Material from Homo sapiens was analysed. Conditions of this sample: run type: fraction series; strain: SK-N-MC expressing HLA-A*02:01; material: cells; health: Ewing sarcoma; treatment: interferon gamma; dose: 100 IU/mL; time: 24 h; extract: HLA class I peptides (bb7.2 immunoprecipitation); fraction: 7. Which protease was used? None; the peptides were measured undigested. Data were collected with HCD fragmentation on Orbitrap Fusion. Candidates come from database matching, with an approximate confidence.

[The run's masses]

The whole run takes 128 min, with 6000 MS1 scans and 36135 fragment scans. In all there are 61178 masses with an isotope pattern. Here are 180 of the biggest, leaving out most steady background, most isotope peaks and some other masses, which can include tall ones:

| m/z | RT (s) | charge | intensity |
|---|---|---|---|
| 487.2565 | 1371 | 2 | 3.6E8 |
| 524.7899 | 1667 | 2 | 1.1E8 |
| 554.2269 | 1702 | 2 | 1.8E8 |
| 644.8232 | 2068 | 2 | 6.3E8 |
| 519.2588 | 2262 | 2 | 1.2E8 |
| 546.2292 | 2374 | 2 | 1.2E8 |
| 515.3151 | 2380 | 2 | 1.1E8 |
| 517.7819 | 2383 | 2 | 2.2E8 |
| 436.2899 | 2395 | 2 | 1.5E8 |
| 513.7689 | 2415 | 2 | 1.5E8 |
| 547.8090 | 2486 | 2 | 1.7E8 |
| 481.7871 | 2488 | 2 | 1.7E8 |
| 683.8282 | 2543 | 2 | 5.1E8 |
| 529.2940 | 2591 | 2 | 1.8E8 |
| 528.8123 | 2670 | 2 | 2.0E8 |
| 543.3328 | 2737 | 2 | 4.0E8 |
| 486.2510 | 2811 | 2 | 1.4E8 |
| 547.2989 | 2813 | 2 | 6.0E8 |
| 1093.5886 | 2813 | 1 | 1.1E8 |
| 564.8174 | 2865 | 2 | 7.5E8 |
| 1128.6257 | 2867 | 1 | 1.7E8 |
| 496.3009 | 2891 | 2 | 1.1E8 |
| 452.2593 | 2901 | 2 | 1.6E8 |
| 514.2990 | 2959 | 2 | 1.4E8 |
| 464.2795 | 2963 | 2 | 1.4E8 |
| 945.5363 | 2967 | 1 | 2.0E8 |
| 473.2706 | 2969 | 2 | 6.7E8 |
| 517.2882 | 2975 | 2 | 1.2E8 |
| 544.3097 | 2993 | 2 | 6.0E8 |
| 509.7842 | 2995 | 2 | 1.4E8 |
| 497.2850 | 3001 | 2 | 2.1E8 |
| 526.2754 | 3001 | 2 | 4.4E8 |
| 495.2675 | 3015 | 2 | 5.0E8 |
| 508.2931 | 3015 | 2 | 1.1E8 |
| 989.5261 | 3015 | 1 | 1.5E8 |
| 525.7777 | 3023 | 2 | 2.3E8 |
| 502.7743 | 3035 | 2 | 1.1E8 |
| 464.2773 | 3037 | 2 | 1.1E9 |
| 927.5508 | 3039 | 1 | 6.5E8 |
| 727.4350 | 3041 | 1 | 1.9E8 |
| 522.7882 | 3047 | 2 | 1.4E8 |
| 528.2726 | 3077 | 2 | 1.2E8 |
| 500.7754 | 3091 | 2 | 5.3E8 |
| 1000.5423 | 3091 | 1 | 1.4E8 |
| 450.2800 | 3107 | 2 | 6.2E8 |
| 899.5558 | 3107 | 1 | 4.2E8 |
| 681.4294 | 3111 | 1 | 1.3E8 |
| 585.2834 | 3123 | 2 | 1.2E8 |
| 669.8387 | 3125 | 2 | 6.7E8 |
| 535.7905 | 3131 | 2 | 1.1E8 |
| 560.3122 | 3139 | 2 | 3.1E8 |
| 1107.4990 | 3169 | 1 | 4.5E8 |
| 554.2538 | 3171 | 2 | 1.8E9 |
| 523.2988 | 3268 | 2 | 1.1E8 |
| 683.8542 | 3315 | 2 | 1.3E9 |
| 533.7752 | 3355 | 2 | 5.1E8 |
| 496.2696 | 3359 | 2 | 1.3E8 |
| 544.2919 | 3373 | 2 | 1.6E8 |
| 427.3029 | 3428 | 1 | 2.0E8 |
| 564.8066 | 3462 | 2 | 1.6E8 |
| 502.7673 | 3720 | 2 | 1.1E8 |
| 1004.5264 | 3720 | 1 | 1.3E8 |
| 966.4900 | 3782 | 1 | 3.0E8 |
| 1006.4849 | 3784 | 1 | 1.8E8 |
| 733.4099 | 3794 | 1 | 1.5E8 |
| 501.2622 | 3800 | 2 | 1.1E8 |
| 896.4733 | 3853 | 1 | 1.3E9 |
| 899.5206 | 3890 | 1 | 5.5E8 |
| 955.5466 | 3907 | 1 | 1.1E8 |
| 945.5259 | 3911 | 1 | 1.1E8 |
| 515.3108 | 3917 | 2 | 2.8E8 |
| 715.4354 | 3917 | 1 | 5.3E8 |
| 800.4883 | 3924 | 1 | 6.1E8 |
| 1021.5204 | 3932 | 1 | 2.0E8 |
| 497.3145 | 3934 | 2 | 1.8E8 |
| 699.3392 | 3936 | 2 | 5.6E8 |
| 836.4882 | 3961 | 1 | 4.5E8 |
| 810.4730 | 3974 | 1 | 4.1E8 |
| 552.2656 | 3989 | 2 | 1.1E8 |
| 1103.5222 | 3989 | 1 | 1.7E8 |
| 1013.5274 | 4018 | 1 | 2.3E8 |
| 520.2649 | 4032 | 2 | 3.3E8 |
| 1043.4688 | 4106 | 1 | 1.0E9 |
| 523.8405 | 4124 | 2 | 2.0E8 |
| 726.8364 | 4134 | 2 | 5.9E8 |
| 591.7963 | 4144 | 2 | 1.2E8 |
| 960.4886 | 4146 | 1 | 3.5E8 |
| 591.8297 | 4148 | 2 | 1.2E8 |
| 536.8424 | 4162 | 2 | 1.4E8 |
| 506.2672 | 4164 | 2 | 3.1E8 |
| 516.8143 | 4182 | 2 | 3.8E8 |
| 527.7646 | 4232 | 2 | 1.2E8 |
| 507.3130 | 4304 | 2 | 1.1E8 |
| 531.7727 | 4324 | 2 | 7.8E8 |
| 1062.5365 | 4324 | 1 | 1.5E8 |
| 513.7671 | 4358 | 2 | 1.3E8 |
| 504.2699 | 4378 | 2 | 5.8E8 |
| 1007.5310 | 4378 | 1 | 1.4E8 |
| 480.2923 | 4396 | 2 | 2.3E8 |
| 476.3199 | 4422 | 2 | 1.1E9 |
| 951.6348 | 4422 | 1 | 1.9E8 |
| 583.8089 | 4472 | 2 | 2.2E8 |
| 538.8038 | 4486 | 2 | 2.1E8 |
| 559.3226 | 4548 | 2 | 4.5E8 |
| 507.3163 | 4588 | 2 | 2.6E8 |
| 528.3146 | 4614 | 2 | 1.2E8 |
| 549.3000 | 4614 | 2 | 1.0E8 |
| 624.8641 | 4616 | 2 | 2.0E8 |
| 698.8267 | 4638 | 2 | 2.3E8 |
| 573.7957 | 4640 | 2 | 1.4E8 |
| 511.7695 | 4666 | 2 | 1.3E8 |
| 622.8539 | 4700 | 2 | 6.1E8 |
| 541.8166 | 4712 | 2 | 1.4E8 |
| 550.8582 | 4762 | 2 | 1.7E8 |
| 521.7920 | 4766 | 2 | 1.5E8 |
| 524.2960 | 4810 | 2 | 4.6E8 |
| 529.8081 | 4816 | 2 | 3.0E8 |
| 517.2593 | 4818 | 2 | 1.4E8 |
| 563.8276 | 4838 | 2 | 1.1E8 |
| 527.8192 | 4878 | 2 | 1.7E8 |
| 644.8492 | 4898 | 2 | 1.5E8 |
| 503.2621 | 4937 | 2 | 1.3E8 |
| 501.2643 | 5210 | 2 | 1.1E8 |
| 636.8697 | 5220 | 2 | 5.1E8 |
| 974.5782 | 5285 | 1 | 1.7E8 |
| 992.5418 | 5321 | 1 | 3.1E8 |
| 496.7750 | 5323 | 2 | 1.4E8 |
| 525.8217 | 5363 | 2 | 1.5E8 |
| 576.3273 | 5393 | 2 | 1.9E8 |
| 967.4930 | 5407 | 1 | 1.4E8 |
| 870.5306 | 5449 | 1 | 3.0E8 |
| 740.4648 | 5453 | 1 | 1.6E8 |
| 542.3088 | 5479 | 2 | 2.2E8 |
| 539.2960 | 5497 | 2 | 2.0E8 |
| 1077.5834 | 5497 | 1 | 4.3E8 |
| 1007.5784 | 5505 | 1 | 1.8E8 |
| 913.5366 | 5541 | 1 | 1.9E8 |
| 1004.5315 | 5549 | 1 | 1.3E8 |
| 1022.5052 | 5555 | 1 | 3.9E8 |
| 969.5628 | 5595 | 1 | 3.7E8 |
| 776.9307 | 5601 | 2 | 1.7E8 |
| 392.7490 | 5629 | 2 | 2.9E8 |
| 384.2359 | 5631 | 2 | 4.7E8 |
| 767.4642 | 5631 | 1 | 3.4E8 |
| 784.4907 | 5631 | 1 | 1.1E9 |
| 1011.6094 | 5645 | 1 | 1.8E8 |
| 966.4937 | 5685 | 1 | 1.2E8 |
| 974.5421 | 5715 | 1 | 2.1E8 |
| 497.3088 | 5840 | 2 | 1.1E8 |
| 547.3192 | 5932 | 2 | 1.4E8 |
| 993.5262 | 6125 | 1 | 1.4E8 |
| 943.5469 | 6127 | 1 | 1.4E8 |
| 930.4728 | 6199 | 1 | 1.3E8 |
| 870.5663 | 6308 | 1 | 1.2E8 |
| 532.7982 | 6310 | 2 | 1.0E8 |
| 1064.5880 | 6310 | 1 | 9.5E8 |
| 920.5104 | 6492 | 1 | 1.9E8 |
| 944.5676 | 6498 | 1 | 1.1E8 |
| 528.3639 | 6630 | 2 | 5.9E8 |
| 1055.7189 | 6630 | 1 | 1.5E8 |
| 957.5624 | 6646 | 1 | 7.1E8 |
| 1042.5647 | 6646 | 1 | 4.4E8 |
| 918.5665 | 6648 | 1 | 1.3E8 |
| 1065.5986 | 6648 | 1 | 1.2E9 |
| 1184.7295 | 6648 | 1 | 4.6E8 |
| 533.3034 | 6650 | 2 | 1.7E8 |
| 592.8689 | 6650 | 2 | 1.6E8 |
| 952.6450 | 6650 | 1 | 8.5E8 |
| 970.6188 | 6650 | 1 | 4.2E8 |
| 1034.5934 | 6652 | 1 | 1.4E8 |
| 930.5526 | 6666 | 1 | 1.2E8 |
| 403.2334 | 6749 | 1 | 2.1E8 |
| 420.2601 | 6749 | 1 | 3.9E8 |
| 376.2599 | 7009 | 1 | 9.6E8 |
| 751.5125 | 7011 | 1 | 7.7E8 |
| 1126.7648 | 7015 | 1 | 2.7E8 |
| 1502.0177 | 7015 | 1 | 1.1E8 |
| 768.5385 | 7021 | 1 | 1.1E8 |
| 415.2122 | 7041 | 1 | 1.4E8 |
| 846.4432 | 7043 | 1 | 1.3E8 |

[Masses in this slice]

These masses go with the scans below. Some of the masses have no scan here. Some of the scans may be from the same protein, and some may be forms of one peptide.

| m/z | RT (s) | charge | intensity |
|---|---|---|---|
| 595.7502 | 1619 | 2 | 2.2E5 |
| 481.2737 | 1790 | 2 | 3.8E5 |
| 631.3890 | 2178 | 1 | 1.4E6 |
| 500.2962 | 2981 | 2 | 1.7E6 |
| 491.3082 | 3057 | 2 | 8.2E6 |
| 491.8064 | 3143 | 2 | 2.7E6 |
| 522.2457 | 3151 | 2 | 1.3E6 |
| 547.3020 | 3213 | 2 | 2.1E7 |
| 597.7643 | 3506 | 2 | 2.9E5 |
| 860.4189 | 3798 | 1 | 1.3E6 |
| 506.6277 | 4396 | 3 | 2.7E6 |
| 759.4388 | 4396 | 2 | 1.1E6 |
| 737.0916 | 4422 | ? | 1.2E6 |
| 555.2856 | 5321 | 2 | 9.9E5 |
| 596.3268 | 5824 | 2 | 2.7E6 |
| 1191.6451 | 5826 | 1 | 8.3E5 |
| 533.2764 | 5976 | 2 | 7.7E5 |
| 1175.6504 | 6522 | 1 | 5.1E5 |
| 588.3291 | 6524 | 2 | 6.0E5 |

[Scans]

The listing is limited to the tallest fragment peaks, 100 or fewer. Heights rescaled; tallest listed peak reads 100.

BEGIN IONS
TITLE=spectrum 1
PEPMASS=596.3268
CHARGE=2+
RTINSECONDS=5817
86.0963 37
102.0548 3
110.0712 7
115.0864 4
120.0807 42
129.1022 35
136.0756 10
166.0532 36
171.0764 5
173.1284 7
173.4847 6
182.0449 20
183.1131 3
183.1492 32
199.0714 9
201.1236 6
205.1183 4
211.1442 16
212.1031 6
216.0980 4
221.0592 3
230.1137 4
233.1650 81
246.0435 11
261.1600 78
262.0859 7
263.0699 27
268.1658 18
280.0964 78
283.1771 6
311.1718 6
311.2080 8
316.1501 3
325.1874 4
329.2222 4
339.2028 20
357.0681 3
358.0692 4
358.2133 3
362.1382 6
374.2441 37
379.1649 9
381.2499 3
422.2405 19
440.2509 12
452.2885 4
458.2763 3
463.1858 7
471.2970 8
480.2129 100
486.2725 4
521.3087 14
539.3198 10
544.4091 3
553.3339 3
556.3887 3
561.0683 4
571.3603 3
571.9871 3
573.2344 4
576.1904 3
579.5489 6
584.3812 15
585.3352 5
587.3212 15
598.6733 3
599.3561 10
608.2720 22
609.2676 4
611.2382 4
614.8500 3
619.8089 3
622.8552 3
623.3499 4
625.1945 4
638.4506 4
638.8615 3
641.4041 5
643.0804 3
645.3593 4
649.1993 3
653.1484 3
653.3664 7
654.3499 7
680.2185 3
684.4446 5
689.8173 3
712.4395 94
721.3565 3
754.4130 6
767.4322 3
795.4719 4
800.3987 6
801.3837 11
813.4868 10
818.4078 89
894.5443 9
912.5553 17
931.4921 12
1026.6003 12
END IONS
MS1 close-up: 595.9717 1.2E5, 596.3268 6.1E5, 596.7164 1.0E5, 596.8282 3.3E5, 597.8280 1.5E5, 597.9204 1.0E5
Fragment ions:
- immonium L/I, 86.0963
- y1-CH4SO+, 102.0548
- immonium F, 120.0807
- y1+, 166.0532
- internal TV-CO, 173.1284
- internal TV-H2O, 183.1131
- internal LP-CO, 183.1492
- internal TV, 201.1236
- internal LP, 211.1442
- internal GAT-H2O, 212.1031
- y2-CH4SO+, 216.0980
- internal GAT, 230.1137
- a2+, 233.1650
- b2+, 261.1600
- y2-H2O+, 262.0859
- y2-NH3+, 263.0699
- internal PIG, 268.1658
- y2+, 280.0964
- internal PIGA, 339.2028
- y3-NH3+, 362.1382
- b3+, 374.2441
- y3+, 379.1649
- internal LPIG, 381.2499
- internal PIGAT, 440.2509
- y4-NH3+, 463.1858
- b4+, 471.2970
- y4+, 480.2129
- internal PIGATV, 539.3198
- a5+, 556.3887
- b5+, 584.3812
- prec-H2O++, 587.3212
- y6+, 608.2720
- b6+, 641.4041
- a7+, 684.4446
- b7+, 712.4395
- y7+, 721.3565
- y8-CH4SO+, 754.4130
- b8-H2O+, 795.4719
- y8-H2O+, 800.3987
- y8-NH3+, 801.3837
- b8+, 813.4868
- y8+, 818.4078
- b9-H2O+, 894.5443
- b9+, 912.5553
- y9+, 931.4921
- b10+, 1026.6003
First choice: FILPIGATVNM(+15.99) (near certain, 99%)

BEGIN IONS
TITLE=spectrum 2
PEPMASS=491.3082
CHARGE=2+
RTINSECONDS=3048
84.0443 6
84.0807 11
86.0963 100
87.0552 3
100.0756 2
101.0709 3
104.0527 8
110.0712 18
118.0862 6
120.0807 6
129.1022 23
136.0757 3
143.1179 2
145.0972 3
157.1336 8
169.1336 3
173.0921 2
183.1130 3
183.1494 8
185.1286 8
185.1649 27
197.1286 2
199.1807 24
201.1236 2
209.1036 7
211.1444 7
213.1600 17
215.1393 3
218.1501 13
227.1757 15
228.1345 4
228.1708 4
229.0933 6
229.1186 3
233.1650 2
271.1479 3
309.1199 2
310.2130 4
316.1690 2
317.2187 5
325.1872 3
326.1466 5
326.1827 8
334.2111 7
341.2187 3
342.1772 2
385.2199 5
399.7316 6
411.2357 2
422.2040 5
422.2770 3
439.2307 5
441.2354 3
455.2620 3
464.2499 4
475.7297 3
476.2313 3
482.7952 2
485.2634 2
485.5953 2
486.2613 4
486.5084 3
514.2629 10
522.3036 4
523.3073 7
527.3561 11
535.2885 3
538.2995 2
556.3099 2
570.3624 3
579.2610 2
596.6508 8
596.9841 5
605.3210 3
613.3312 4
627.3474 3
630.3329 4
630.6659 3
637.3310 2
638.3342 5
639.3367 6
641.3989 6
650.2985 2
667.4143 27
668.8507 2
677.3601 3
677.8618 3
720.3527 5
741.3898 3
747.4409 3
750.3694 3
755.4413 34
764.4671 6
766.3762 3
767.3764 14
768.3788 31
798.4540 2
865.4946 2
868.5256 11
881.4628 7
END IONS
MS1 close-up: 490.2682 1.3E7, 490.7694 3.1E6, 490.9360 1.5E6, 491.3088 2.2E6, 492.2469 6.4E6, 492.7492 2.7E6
Fragment ions:
- immonium K-NH3, 84.0807
- immonium L/I, 86.0963
- immonium N, 87.0552
- a2+, 199.1807
- y2-NH3+, 201.1236
- y2+, 218.1501
- b2+, 227.1757
- internal PIV, 310.2130
- y3+, 317.2187
- internal NPI, 325.1872
- internal NNP, 326.1466
- b3+, 341.2187
- internal LNN, 342.1772
- internal LNNP, 439.2307
- b4+, 455.2620
- prec-NH3++, 482.7952
- y5+, 527.3561
- b5-NH3+, 535.2885
- y6+, 641.3989
- b7-NH3+, 747.4409
- y7+, 755.4413
- b7+, 764.4671
- y8+, 868.5256
First choice: ILNNPIVKA (near certain, 99%)
Probably mixed in: ALMPPVKQV, 2+, precursor 491.79. Ions: y1+ 118.0862, b2+ 185.1286, b3+ 316.1690, y5+ 570.3624, y6+ 667.4143, y7+ 798.4540, b8+ 865.4946

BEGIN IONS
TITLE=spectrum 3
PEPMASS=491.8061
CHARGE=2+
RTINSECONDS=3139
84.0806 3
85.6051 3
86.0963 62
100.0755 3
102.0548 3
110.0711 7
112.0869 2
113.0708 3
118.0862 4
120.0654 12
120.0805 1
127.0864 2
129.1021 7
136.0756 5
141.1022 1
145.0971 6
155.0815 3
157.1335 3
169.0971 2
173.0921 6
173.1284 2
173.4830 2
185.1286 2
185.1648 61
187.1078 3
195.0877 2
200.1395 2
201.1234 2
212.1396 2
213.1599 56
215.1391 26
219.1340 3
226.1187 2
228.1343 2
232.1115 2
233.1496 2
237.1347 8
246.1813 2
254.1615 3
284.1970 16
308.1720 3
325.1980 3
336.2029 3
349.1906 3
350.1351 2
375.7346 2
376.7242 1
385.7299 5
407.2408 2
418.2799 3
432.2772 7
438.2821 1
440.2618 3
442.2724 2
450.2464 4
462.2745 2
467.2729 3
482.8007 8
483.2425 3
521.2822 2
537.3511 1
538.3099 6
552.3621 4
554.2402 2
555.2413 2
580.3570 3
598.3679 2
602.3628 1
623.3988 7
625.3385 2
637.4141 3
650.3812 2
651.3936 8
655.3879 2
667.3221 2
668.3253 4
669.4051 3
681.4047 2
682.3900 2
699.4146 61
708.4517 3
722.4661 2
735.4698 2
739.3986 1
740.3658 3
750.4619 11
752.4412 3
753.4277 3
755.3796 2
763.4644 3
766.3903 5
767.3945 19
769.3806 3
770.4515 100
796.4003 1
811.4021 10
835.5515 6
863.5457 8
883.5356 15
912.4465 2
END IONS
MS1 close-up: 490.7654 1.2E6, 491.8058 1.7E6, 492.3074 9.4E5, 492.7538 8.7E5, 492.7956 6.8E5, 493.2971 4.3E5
Fragment ions:
- immonium L/I, 86.0963
- y1-H2O+, 102.0548
- immonium R-NH3, 112.0869
- y1+, 120.0654
- internal AP-CO, 141.1022
- internal LA-CO, 157.1335
- internal AP, 169.0971
- internal LA, 185.1286
- a2+, 185.1648
- internal NL-CO, 200.1395
- b2+, 213.1599
- y2-H2O+, 215.1391
- internal NL, 228.1343
- y2+, 233.1496
- internal PR, 254.1615
- b3+, 284.1970
- internal APR, 325.1980
- b7++, 375.7346
- y7-H2O++, 376.7242
- y7++, 385.7299
- b8++, 432.2772
- internal LAPR, 438.2821
- y8++, 442.2724
- internal PRVN, 467.2729
- prec-H2O++, 482.8007
- b5+, 537.3511
- internal PRVNL, 580.3570
- y5+, 602.3628
- y6-H2O+, 681.4047
- y6-NH3+, 682.3900
- y6+, 699.4146
- a7+, 722.4661
- b7+, 750.4619
- y7-H2O+, 752.4412
- y7-NH3+, 753.4277
- y7+, 770.4515
- a8+, 835.5515
- b8+, 863.5457
- y8+, 883.5356
First choice: VLAPRVNLT (near certain, 99%)
Probably mixed in: ATADYICKV, 2+, precursor 492.25. Ions: y1+ 118.0862, b2+ 173.0921, y2+ 246.1813, y3+ 349.1906, y4+ 462.2745, y5+ 625.3385, y6+ 740.3658, y7+ 811.4021, y8+ 912.4465

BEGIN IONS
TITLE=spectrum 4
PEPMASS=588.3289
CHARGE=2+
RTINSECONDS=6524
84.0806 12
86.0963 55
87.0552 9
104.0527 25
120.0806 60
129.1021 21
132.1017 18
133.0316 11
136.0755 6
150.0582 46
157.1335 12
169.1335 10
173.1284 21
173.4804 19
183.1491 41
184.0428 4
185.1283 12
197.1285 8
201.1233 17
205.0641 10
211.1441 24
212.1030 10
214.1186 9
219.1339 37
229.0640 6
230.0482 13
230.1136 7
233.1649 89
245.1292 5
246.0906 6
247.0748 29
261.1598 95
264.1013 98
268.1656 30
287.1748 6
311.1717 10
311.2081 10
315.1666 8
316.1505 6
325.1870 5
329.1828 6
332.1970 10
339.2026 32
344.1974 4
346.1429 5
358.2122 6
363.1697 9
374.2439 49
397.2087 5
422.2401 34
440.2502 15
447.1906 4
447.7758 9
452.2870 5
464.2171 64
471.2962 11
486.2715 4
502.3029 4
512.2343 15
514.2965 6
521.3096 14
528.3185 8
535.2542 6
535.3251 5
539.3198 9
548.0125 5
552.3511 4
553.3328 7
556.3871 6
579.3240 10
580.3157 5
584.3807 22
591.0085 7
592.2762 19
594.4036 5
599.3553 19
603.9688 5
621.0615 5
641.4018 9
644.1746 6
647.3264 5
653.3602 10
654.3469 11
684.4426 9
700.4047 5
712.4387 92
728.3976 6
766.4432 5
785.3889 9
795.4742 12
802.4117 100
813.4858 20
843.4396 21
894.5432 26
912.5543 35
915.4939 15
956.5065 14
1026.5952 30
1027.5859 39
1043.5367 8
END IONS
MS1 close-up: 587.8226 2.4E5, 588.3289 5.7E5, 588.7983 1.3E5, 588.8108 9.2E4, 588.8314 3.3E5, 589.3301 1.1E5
Against scan 1, this peptide measures about 16.00 Da lighter. The peaks in common include that scan's b3+, b4+, b5+, b6+, b7+, b8+, b9+ and b10+. Moved by the same mass: that scan's y1+ to 150.0582, y2+ to 264.1013, y3+ to 363.1697, y4+ to 464.2171, y6+ to 592.2762.
Fragment ions:
- immonium L/I, 86.0963
- immonium N, 87.0552
- immonium M, 104.0527
- immonium F, 120.0806
- y1+, 150.0582
- internal TV-CO, 173.1284
- internal LP-CO, 183.1491
- internal TV, 201.1233
- internal LP, 211.1441
- internal GAT-H2O, 212.1030
- internal VN, 214.1186
- internal GAT, 230.1136
- a2+, 233.1649
- y2-H2O+, 246.0906
- y2-NH3+, 247.0748
- b2+, 261.1598
- y2+, 264.1013
- internal PIG, 268.1656
- internal TVN, 315.1666
- internal GATV, 329.1828
- internal PIGA, 339.2026
- y3-NH3+, 346.1429
- y3+, 363.1697
- b3+, 374.2439
- internal PIGAT, 440.2502
- y4-NH3+, 447.1906
- y4+, 464.2171
- b4+, 471.2962
- y5+, 535.2542
- internal PIGATV, 539.3198
- a5+, 556.3871
- prec-H2O++, 579.3240
- b5+, 584.3807
- y6+, 592.2762
- b6+, 641.4018
- a7+, 684.4426
- b7+, 712.4387
- y8-NH3+, 785.3889
- b8-H2O+, 795.4742
- y8+, 802.4117
- b8+, 813.4858
- b9-H2O+, 894.5432
- b9+, 912.5543
- y9+, 915.4939
- b10+, 1026.5952
First choice: FILPIGATVNM (near certain, 99%)

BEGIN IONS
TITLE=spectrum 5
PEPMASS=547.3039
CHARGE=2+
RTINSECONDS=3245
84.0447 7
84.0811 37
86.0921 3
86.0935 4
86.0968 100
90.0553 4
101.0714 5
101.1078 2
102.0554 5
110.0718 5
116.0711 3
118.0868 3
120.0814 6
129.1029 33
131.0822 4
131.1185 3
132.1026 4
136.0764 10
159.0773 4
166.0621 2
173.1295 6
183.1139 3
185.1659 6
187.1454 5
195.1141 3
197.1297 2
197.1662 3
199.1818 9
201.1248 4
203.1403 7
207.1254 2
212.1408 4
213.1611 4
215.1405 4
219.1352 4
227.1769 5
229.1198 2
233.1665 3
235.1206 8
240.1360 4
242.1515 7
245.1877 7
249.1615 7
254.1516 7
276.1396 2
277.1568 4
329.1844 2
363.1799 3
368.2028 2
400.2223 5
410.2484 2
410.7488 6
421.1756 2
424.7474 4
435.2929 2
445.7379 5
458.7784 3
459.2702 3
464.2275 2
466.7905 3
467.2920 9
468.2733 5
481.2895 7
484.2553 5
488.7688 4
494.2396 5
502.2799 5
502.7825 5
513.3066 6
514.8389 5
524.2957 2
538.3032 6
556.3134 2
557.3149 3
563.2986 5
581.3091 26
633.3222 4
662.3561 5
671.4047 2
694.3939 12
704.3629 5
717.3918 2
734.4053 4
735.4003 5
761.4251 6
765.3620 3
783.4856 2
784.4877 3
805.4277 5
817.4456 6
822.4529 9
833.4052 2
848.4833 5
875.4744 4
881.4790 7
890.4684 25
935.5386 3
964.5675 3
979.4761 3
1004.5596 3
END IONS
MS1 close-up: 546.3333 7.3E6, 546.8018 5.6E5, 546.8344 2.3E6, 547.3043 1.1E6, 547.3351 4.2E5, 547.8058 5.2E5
Fragment ions:
- immonium Q-NH3, 84.0447
- immonium L/I, 86.0968
- immonium Q, 101.0714
- immonium H, 110.0718
- y1+, 118.0868
- a2+, 131.0822
- b2+, 159.0773
- y2-H2O+, 201.1248
- y2+, 219.1352
- b3-H2O+, 254.1516
- y4-H2O+, 329.1844
- internal PHGA, 363.1799
- b4+, 400.2223
- y9-H2O++, 459.2702
- internal PHGAT, 464.2275
- y9++, 468.2733
- y5+, 484.2553
- b10++, 488.7688
- y10-H2O++, 502.7825
- b5+, 513.3066
- prec-H2O++, 538.3032
- y6-H2O+, 563.2986
- y6+, 581.3091
- y7+, 694.3939
- y8-NH3+, 805.4277
- y8+, 822.4529
- b9+, 875.4744
- y9+, 935.5386
- y10-H2O+, 1004.5596
First choice: ASLQIPHGATV (near certain, 99%)

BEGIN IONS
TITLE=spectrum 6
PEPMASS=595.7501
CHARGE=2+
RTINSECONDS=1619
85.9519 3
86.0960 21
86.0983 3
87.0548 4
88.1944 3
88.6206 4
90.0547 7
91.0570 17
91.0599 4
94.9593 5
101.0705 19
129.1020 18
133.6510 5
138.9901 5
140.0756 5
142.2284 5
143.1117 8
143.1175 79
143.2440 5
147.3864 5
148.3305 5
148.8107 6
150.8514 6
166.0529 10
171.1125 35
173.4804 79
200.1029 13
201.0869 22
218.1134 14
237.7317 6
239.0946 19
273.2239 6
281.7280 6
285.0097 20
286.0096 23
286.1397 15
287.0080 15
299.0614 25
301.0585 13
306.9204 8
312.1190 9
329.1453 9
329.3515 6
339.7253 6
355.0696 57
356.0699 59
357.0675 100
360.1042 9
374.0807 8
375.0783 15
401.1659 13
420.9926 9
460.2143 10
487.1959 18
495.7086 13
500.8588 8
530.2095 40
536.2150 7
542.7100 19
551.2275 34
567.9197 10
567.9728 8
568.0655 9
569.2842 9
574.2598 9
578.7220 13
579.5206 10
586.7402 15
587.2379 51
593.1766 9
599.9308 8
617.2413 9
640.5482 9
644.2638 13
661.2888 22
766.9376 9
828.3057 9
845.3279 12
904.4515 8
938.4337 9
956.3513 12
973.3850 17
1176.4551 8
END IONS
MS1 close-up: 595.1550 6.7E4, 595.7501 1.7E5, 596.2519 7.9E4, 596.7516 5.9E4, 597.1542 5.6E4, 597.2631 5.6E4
Fragment ions:
- immonium L/I, 86.0960
- immonium N, 87.0548
- y1+, 90.0547
- immonium Q, 101.0705
- a2+, 143.1175
- b2+, 171.1125
- y2-H2O+, 200.1029
- y2-NH3+, 201.0869
- y2+, 218.1134
- b3+, 286.1397
- y3-NH3+, 329.1453
- internal DDE, 360.1042
- b4+, 401.1659
- y4+, 460.2143
- b5+, 530.2095
- y5+, 574.2598
- prec-H2O++, 586.7402
- prec-NH3++, 587.2379
- b6+, 617.2413
- y6-NH3+, 644.2638
- y6+, 661.2888
- b8-NH3+, 828.3057
- b8+, 845.3279
- b9-NH3+, 956.3513
- b9+, 973.3850
First choice: GLDDESNNQQA (near certain, 99%)

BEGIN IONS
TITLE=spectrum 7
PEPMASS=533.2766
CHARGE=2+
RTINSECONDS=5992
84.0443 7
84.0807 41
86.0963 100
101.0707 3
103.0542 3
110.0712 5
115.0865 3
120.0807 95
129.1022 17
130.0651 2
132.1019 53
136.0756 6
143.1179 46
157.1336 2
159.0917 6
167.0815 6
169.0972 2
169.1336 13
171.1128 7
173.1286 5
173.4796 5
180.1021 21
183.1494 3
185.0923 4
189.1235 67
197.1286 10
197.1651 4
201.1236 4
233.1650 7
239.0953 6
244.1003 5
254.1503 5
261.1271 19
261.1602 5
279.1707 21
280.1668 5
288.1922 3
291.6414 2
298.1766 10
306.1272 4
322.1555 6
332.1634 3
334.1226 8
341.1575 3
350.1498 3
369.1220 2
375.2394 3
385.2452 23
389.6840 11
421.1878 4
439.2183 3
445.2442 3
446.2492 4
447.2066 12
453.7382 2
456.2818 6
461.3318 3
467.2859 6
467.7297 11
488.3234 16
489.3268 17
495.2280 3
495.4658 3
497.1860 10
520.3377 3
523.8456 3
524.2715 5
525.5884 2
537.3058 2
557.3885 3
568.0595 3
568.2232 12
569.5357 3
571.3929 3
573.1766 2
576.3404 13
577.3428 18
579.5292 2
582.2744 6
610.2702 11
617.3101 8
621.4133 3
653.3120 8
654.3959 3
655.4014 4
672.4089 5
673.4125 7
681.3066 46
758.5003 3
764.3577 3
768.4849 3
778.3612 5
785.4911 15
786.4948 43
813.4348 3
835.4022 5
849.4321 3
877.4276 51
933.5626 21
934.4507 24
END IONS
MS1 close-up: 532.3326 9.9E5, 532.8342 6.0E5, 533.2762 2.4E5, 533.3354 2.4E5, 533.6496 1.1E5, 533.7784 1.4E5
Fragment ions:
- immonium L/I, 86.0963
- y1+, 132.1019
- immonium Y, 136.0756
- immonium W, 159.0917
- y2-H2O+, 171.1128
- y2+, 189.1235
- b2-CH4SO+, 197.1286
- internal PVG, 254.1503
- b2+, 261.1271
- y3+, 288.1922
- internal YAP, 332.1634
- y4+, 385.2452
- internal WYA, 421.1878
- b3+, 447.2066
- y5+, 456.2818
- internal M(+15.99)WY, 497.1860
- prec-H2O++, 524.2715
- internal M(+15.99)WYA, 568.2232
- a4+, 582.2744
- b4+, 610.2702
- b5-CH4SO+, 617.3101
- a5+, 653.3120
- b5+, 681.3066
- b6+, 778.3612
- b7-CH4SO+, 813.4348
- a7+, 849.4321
- b7+, 877.4276
- b8+, 934.4507
First choice: IM(+15.99)WYAPVGI (near certain, 99%)
Probably mixed in: KVFIPSLFL, 2+, precursor 532.33. Ions: y2+ 279.1707, b3+ 375.2394, b4+ 488.3234, y5+ 576.3404, b6+ 672.4089, b7+ 785.4911

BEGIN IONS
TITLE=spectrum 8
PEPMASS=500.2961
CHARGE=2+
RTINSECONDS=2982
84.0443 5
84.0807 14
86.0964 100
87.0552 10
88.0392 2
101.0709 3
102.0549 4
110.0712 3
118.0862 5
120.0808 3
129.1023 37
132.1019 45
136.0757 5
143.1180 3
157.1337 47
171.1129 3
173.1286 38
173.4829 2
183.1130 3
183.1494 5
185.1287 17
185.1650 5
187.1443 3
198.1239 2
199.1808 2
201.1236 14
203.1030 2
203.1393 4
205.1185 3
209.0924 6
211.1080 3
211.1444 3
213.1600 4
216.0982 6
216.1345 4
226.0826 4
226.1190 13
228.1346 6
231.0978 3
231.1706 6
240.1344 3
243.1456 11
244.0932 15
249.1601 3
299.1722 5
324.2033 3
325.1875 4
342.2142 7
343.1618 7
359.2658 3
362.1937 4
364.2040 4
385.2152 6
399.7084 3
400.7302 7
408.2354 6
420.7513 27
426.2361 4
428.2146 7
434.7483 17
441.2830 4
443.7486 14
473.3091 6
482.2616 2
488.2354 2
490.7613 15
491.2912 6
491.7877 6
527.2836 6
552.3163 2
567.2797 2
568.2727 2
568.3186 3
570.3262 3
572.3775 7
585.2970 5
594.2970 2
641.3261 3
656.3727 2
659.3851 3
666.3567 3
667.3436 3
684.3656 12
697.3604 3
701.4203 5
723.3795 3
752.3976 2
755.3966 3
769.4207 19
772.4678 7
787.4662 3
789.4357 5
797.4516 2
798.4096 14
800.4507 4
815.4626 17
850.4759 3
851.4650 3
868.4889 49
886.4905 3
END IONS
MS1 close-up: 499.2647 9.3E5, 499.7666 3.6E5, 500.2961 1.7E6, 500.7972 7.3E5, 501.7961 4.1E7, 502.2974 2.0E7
Fragment ions:
- immonium E-H2O, 84.0443
- immonium K-NH3, 84.0807
- immonium L/I, 86.0964
- immonium N, 87.0552
- immonium E, 102.0549
- y1+, 132.1019
- a2+, 157.1337
- b2+, 185.1287
- y2-H2O+, 213.1600
- internal NE-CO, 216.0982
- internal NE-H2O, 226.0826
- internal LN, 228.1346
- y2+, 231.1706
- internal NK, 243.1456
- internal NE, 244.0932
- b3+, 299.1722
- internal VNK, 342.2142
- internal NEV, 343.1618
- y3+, 359.2658
- b7++, 385.2152
- y7++, 408.2354
- b8-NH3++, 426.2361
- b4+, 428.2146
- b8++, 434.7483
- internal VNKV, 441.2830
- y4+, 473.3091
- prec-H2O++, 491.2912
- prec-NH3++, 491.7877
- b5+, 527.2836
- y5+, 572.3775
- b6+, 641.3261
- y6+, 701.4203
- b7-NH3+, 752.3976
- b7+, 769.4207
- y7-H2O+, 797.4516
- y7+, 815.4626
- b8-H2O+, 850.4759
- b8-NH3+, 851.4650
- b8+, 868.4889
First choice: ALNEVNKVI (near certain, 99%)

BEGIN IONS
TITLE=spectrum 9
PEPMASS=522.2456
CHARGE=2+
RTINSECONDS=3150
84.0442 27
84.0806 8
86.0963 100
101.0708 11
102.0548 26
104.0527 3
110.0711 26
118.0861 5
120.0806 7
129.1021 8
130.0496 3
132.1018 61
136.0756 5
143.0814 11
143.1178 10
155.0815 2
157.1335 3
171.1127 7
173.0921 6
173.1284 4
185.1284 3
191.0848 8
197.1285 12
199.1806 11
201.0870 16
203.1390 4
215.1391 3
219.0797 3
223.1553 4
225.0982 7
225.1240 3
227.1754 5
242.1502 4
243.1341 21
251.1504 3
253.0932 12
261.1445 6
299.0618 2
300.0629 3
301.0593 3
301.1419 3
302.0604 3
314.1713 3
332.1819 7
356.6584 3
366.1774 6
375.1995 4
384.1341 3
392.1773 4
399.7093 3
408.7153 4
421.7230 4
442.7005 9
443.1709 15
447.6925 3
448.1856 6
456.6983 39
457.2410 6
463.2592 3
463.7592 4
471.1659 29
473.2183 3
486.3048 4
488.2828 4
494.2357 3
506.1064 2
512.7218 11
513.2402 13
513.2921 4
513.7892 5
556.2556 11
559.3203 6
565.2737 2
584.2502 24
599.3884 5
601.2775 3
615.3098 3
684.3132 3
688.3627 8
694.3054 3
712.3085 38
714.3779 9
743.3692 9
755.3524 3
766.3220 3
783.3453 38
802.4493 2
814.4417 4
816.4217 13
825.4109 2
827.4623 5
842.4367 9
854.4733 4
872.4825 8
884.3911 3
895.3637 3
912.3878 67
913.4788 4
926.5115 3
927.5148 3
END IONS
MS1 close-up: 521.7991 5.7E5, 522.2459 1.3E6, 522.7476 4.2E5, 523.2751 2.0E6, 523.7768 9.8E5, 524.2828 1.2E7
Fragment ions:
- immonium E-H2O, 84.0442
- immonium L/I, 86.0963
- immonium Q, 101.0708
- immonium E, 102.0548
- immonium M, 104.0527
- immonium H, 110.0711
- y1+, 132.1018
- internal AE-CO, 173.0921
- a2+, 191.0848
- internal AE, 201.0870
- b2+, 219.0797
- internal HI-CO, 223.1553
- internal DH-CO, 225.0982
- internal IQ, 242.1502
- y2-H2O+, 243.1341
- internal HI, 251.1504
- internal DH, 253.0932
- y2+, 261.1445
- y3-H2O+, 314.1713
- y3+, 332.1819
- b6++, 356.6584
- internal DHI, 366.1774
- internal MDH, 384.1341
- b7++, 392.1773
- a4+, 443.1709
- b8-H2O++, 447.6925
- b8-NH3++, 448.1856
- b8++, 456.6983
- b4+, 471.1659
- internal DHIQ, 494.2357
- prec-H2O++, 513.2402
- a5+, 556.2556
- b5+, 584.2502
- a6+, 684.3132
- b6+, 712.3085
- a7+, 755.3524
- b7-NH3+, 766.3220
- b7+, 783.3453
- y7+, 825.4109
- a8+, 884.3911
- b8-NH3+, 895.3637
- b8+, 912.3878
First choice: SMDHIQAEL (near certain, 99%)

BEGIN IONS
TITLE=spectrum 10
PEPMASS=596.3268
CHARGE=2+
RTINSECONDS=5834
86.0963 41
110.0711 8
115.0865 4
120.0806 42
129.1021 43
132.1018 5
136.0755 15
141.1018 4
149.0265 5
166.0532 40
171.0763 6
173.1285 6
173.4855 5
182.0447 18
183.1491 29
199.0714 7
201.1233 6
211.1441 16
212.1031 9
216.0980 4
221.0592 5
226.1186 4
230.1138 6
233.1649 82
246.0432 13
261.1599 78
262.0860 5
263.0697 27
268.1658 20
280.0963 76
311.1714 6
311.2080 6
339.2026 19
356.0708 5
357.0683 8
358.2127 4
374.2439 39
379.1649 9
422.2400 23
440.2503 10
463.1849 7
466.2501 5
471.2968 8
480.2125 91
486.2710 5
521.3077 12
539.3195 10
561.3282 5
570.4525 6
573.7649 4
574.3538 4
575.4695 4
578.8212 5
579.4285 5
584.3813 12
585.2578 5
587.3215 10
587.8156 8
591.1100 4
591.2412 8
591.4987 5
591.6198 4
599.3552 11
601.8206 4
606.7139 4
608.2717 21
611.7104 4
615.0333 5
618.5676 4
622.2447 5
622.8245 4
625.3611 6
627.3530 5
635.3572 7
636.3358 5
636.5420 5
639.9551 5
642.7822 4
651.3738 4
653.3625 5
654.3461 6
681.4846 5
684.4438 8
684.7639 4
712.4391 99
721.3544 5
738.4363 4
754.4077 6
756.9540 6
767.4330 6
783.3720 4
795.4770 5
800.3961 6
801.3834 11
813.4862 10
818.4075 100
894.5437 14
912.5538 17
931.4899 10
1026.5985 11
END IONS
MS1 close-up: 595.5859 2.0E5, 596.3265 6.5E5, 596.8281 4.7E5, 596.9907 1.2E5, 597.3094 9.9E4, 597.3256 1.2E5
The same precursor as scan 1 and at about the same time. Recurring here: that scan's y1+, y2+, y3+, y4+, y6+, y7+, y8+ and y9+.
Fragment ions:
- immonium L/I, 86.0963
- immonium F, 120.0806
- y1+, 166.0532
- internal TV-CO, 173.1285
- internal LP-CO, 183.1491
- internal TV, 201.1233
- internal LP, 211.1441
- internal GAT-H2O, 212.1031
- y2-CH4SO+, 216.0980
- internal GAT, 230.1138
- a2+, 233.1649
- b2+, 261.1599
- y2-H2O+, 262.0860
- y2-NH3+, 263.0697
- internal PIG, 268.1658
- y2+, 280.0963
- internal PIGA, 339.2026
- b3+, 374.2439
- y3+, 379.1649
- internal PIGAT, 440.2503
- y4-NH3+, 463.1849
- b4+, 471.2968
- y4+, 480.2125
- internal PIGATV, 539.3195
- b5+, 584.3813
- prec-H2O++, 587.3215
- prec-NH3++, 587.8156
- y6-NH3+, 591.2412
- y6+, 608.2717
- a7+, 684.4438
- b7+, 712.4391
- y7+, 721.3544
- y8-CH4SO+, 754.4077
- b8-H2O+, 795.4770
- y8-H2O+, 800.3961
- y8-NH3+, 801.3834
- b8+, 813.4862
- y8+, 818.4075
- b9-H2O+, 894.5437
- b9+, 912.5538
- y9+, 931.4899
- b10+, 1026.5985
First choice: FILPIGATVNM(+15.99) (near certain, 99%)

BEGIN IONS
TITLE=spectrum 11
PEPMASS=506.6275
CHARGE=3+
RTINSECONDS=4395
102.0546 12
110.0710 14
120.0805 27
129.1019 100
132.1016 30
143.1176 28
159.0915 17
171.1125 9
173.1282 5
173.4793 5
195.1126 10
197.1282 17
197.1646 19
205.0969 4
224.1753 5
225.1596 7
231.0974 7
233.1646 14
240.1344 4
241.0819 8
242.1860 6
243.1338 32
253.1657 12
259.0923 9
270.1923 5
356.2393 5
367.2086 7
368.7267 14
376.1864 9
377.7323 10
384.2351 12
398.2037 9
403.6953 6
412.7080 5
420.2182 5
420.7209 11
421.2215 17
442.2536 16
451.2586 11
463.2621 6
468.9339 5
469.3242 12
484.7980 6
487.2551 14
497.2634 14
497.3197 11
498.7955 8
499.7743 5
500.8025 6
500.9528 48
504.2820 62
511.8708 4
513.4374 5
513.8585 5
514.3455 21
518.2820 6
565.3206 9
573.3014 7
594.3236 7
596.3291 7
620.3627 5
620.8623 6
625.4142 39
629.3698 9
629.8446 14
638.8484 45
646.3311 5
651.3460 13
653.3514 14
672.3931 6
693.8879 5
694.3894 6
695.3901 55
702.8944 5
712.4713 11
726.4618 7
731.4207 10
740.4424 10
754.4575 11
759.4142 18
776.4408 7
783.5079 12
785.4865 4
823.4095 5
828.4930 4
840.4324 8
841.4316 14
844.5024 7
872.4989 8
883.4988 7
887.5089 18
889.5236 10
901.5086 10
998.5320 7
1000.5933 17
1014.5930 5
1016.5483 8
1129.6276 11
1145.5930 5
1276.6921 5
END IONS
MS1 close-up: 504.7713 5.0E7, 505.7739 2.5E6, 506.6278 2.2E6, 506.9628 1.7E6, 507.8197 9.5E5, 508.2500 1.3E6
Fragment ions:
- immonium E, 102.0546
- immonium F, 120.0805
- y1+, 132.1016
- b2-H2O+, 224.1753
- b2-NH3+, 225.1596
- b2+, 242.1860
- y2-H2O+, 243.1338
- internal LFD, 376.1864
- internal IRN, 384.2351
- y7-H2O++, 442.2536
- y7++, 451.2586
- b4-NH3+, 487.2551
- internal IRNL, 497.3197
- y8-H2O++, 498.7955
- b8++, 500.8025
- prec-NH3+++, 500.9528
- b4+, 504.2820
- y4+, 518.2820
- b10-H2O++, 620.3627
- b10-NH3++, 620.8623
- b10++, 629.3698
- y10-H2O++, 629.8446
- y10++, 638.8484
- b11++, 693.8879
- b11++ M+1, 694.3894
- y11++, 695.3901
- y7-H2O+, 883.4988
- b7+, 887.5089
- y7+, 901.5086
- b8+, 1000.5933
- y8+, 1014.5930
- y9+, 1129.6276
- y10+, 1276.6921
First choice: KLFDIRNLKEEL (near certain, 99%)

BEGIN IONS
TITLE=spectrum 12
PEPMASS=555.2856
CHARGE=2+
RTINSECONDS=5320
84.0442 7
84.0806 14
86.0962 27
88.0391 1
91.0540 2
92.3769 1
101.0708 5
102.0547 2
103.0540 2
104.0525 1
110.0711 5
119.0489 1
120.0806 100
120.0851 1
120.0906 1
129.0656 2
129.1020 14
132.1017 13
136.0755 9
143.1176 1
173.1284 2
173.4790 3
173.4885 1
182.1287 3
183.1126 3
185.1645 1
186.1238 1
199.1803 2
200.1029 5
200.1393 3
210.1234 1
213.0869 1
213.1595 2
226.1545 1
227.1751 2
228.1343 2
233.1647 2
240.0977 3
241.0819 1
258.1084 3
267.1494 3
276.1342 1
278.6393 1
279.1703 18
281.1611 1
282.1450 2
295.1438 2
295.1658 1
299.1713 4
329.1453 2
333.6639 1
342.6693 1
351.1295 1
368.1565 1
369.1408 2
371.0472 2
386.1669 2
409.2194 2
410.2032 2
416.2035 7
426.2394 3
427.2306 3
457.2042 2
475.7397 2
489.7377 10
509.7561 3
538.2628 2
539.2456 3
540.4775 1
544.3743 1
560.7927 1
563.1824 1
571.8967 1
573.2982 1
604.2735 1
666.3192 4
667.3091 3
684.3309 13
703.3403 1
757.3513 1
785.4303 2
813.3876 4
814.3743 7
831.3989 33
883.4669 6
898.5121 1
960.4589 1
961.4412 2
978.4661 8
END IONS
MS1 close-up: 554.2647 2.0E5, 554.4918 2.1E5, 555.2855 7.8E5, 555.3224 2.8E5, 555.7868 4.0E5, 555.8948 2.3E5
Fragment ions:
- immonium E-H2O, 84.0442
- immonium L/I, 86.0962
- a1+, 101.0708
- immonium E, 102.0547
- immonium F, 120.0806
- y1+, 132.1017
- internal AQ, 200.1029
- a2+, 200.1393
- b2-H2O+, 210.1234
- b2+, 228.1343
- internal QE-H2O, 240.0977
- internal QE, 258.1084
- internal FF-CO, 267.1494
- internal QF, 276.1342
- y2+, 279.1703
- b3-H2O+, 281.1611
- b3-NH3+, 282.1450
- internal FF, 295.1438
- b3+, 299.1713
- internal AQE, 329.1453
- internal QEQ-H2O, 368.1565
- internal QEQ, 386.1669
- b4-H2O+, 409.2194
- b4-NH3+, 410.2032
- y3+, 426.2394
- b4+, 427.2306
- internal AQEQ, 457.2042
- b5-H2O+, 538.2628
- b5-NH3+, 539.2456
- b6-H2O+, 666.3192
- b6-NH3+, 667.3091
- b6+, 684.3309
- b7-H2O+, 813.3876
- b7-NH3+, 814.3743
- b7+, 831.3989
- b8-H2O+, 960.4589
- b8-NH3+, 961.4412
- b8+, 978.4661
First choice: QVAQEQFFL (near certain, 99%)

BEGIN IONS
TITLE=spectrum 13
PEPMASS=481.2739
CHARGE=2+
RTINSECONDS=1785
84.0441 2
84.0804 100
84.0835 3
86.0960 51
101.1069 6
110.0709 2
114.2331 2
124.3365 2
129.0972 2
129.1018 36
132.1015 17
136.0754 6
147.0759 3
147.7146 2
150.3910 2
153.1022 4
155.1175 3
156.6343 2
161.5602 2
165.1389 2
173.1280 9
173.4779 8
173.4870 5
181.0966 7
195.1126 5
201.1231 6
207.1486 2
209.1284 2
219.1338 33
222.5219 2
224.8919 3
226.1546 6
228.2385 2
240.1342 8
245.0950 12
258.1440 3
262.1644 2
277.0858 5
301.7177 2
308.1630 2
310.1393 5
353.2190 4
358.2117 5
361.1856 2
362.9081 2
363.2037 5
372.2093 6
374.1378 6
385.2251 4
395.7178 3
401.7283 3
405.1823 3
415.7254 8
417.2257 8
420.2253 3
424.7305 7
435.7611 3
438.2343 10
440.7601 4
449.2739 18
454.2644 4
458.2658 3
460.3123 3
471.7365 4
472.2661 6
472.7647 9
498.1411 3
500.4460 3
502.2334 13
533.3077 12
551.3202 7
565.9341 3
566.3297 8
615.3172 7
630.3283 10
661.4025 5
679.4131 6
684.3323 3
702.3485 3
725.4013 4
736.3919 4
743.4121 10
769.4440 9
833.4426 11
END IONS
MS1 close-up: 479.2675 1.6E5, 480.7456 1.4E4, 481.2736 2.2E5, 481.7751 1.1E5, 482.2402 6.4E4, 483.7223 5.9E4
Fragment ions:
- immonium E-H2O, 84.0441
- immonium K-NH3, 84.0804
- immonium L/I, 86.0960
- a1+, 101.1069
- y1+, 132.1015
- y2-H2O+, 201.1231
- b2-NH3+, 209.1284
- y2+, 219.1338
- b2+, 226.1546
- b6-H2O++, 363.2037
- b6++, 372.2093
- internal PM(+15.99)E, 374.1378
- y7-CH4SO++, 385.2251
- internal M(+15.99)EK, 405.1823
- b7++, 415.7254
- y7++, 417.2257
- b4-CH4SO+, 438.2343
- prec-CH4SO++, 449.2739
- y4+, 460.3123
- prec-H2O++, 472.2661
- b4+, 502.2334
- b5-CH4SO+, 566.3297
- internal PM(+15.99)EKI, 615.3172
- b5+, 630.3283
- b6-CH4SO+, 679.4131
- internal PM(+15.99)EKIS, 702.3485
- b6-H2O+, 725.4013
- y6+, 736.3919
- b6+, 743.4121
- y7-CH4SO+, 769.4440
- y7+, 833.4426
First choice: KPM(+15.99)EKISL (very likely, 90%)

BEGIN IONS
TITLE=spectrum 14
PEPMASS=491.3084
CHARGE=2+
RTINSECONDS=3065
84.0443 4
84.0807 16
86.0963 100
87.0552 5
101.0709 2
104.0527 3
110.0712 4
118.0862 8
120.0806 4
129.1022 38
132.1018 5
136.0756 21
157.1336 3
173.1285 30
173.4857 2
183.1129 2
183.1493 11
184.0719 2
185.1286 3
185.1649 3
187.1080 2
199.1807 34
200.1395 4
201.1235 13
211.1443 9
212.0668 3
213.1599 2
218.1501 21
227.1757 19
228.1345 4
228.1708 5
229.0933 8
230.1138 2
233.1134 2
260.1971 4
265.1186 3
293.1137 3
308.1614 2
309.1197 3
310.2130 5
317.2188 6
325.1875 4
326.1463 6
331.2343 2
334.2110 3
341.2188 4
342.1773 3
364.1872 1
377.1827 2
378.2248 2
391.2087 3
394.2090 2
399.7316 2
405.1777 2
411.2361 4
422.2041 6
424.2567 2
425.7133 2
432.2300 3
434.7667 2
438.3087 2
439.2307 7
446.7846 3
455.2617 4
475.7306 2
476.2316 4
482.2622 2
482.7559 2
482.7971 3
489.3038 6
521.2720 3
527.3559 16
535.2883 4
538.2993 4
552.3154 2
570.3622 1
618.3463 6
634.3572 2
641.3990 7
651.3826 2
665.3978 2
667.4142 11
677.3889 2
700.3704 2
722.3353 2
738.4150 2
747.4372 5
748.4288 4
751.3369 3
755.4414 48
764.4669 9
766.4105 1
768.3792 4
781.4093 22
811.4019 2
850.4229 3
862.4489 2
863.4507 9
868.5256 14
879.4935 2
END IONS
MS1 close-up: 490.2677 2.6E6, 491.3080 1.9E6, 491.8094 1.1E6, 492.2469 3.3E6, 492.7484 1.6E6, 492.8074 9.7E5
The same precursor as scan 2 and at about the same time. Recurring here: scan 2's b4+, b7+, y2+, y3+, y5+, y6+, y7+ and y8+.
Fragment ions:
- immonium K-NH3, 84.0807
- immonium L/I, 86.0963
- immonium N, 87.0552
- internal PI-CO, 183.1493
- internal IV-CO, 185.1649
- a2+, 199.1807
- y2-H2O+, 200.1395
- y2-NH3+, 201.1235
- internal PI, 211.1443
- internal IV, 213.1599
- y2+, 218.1501
- b2+, 227.1757
- internal LN, 228.1345
- internal VK, 228.1708
- internal NN, 229.0933
- internal PIV, 310.2130
- y3+, 317.2188
- internal NPI, 325.1875
- internal NNP, 326.1463
- b3+, 341.2188
- internal LNN, 342.1773
- y7++, 378.2248
- internal NPIV, 424.2567
- y8++, 434.7667
- internal PIVK, 438.3087
- internal LNNP, 439.2307
- b8++, 446.7846
- b4+, 455.2617
- prec-NH3++, 482.7971
- y5+, 527.3559
- b5-NH3+, 535.2883
- b5+, 552.3154
- y6+, 641.3990
- b6+, 665.3978
- y7-NH3+, 738.4150
- b7-NH3+, 747.4372
- y7+, 755.4414
- b7+, 764.4669
- y8+, 868.5256
First choice: ILNNPIVKA (near certain, 99%)

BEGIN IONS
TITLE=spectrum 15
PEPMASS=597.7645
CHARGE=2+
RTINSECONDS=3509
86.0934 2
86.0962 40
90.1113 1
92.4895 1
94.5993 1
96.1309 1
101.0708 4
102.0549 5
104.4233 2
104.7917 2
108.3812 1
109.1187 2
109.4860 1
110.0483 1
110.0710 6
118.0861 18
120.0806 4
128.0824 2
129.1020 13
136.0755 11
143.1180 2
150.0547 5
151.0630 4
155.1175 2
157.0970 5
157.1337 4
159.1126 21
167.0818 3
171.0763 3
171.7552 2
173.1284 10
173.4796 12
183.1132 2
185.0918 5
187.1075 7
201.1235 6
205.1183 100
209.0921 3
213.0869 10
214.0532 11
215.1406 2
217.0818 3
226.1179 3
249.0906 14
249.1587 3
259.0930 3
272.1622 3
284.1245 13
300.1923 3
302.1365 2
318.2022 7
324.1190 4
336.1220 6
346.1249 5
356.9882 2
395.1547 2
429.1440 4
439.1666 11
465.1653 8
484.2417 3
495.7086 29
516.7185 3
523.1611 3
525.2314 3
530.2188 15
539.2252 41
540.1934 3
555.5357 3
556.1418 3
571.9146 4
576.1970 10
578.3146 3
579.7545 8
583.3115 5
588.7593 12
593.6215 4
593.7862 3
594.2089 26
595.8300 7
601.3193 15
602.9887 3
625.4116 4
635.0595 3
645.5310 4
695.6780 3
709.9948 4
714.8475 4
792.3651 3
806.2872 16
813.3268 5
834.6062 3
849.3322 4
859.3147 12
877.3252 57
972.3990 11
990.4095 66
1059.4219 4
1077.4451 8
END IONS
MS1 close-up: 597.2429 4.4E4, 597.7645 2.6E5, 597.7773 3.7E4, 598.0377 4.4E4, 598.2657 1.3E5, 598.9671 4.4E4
Fragment ions:
- immonium L/I, 86.0962
- immonium E, 102.0549
- y1+, 118.0861
- internal LS-CO, 173.1284
- internal LS-H2O, 183.1132
- b2-CH4SO+, 185.0918
- y2-H2O+, 187.1075
- internal LS, 201.1235
- y2+, 205.1183
- internal PD, 213.0869
- internal SE, 217.0818
- b2+, 249.0906
- internal EE, 259.0930
- internal ALS, 272.1622
- internal PDA, 284.1245
- y3-H2O+, 300.1923
- y3+, 318.2022
- b3+, 336.1220
- internal SEE, 346.1249
- b4+, 465.1653
- internal PDALS, 484.2417
- b5-H2O+, 576.1970
- y6-H2O+, 583.3115
- prec-H2O++, 588.7593
- b5+, 594.2089
- y6+, 601.3193
- b7+, 806.2872
- b8-CH4SO+, 813.3268
- a8+, 849.3322
- b8-H2O+, 859.3147
- b8+, 877.3252
- b9-H2O+, 972.3990
- b9+, 990.4095
- b10-H2O+, 1059.4219
- b10+, 1077.4451
First choice: TM(+15.99)SEEPDALSV (near certain, 99%)

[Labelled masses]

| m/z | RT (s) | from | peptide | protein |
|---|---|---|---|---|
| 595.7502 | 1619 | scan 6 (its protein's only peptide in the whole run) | GLDDESNNQQA | EP300 (rests on one peptide) |
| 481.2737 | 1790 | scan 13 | KPM(+15.99)EKISL | ZNF326 |
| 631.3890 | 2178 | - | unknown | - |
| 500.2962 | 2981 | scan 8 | ALNEVNKVI | USP9X |
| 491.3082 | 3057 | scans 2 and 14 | ILNNPIVKA | ZNF326 |
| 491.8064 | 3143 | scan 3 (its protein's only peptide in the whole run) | VLAPRVNLT | ALKBH2 (rests on one peptide) |
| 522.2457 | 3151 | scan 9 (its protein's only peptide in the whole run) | SMDHIQAEL | METTL13 (rests on one peptide) |
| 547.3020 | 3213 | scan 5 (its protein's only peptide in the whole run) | ASLQIPHGATV | PHAF1 (rests on one peptide) |
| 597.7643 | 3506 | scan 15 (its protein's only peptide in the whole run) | TM(+15.99)SEEPDALSV | ARMC1 (rests on one peptide) |
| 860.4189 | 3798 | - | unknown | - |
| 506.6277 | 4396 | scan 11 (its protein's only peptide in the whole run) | KLFDIRNLKEEL | WDR33 (rests on one peptide) |
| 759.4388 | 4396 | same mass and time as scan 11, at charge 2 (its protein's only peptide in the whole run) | KLFDIRNLKEEL | WDR33 (rests on one peptide) |
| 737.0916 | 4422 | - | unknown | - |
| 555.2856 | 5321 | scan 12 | QVAQEQFFL | USP9X |
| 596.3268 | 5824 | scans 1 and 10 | FILPIGATVNM(+15.99) | SLC1A5 (or a close relative) |
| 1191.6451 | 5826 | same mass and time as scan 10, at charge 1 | FILPIGATVNM(+15.99) | SLC1A5 (or a close relative) |
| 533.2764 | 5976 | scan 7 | IM(+15.99)WYAPVGI | SLC1A5 (or a close relative) |
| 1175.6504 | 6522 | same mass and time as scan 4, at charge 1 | FILPIGATVNM | SLC1A5 (or a close relative) |
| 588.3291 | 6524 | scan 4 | FILPIGATVNM | SLC1A5 (or a close relative) |

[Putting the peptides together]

- Scans 1, 4, 7 and 10: 2 peptides of Neutral amino acid transporter B(0) (SLC1A5, Q15758). These scans cover residues 273-281 and 377-387 of its 541 residues. Each could also come from a close relative.
- Scans 2, 13 and 14: 2 peptides of DBIRD complex subunit ZNF326 (ZNF326, Q5BKZ1). These scans cover residues 260-267 and 452-460 of its 582 residues.
- Scans 8 and 12: 2 peptides of Ubiquitin carboxyl-terminal hydrolase 9X (USP9X, Q93008). These scans cover residues 354-362 and 1330-1338 of its 2554 residues.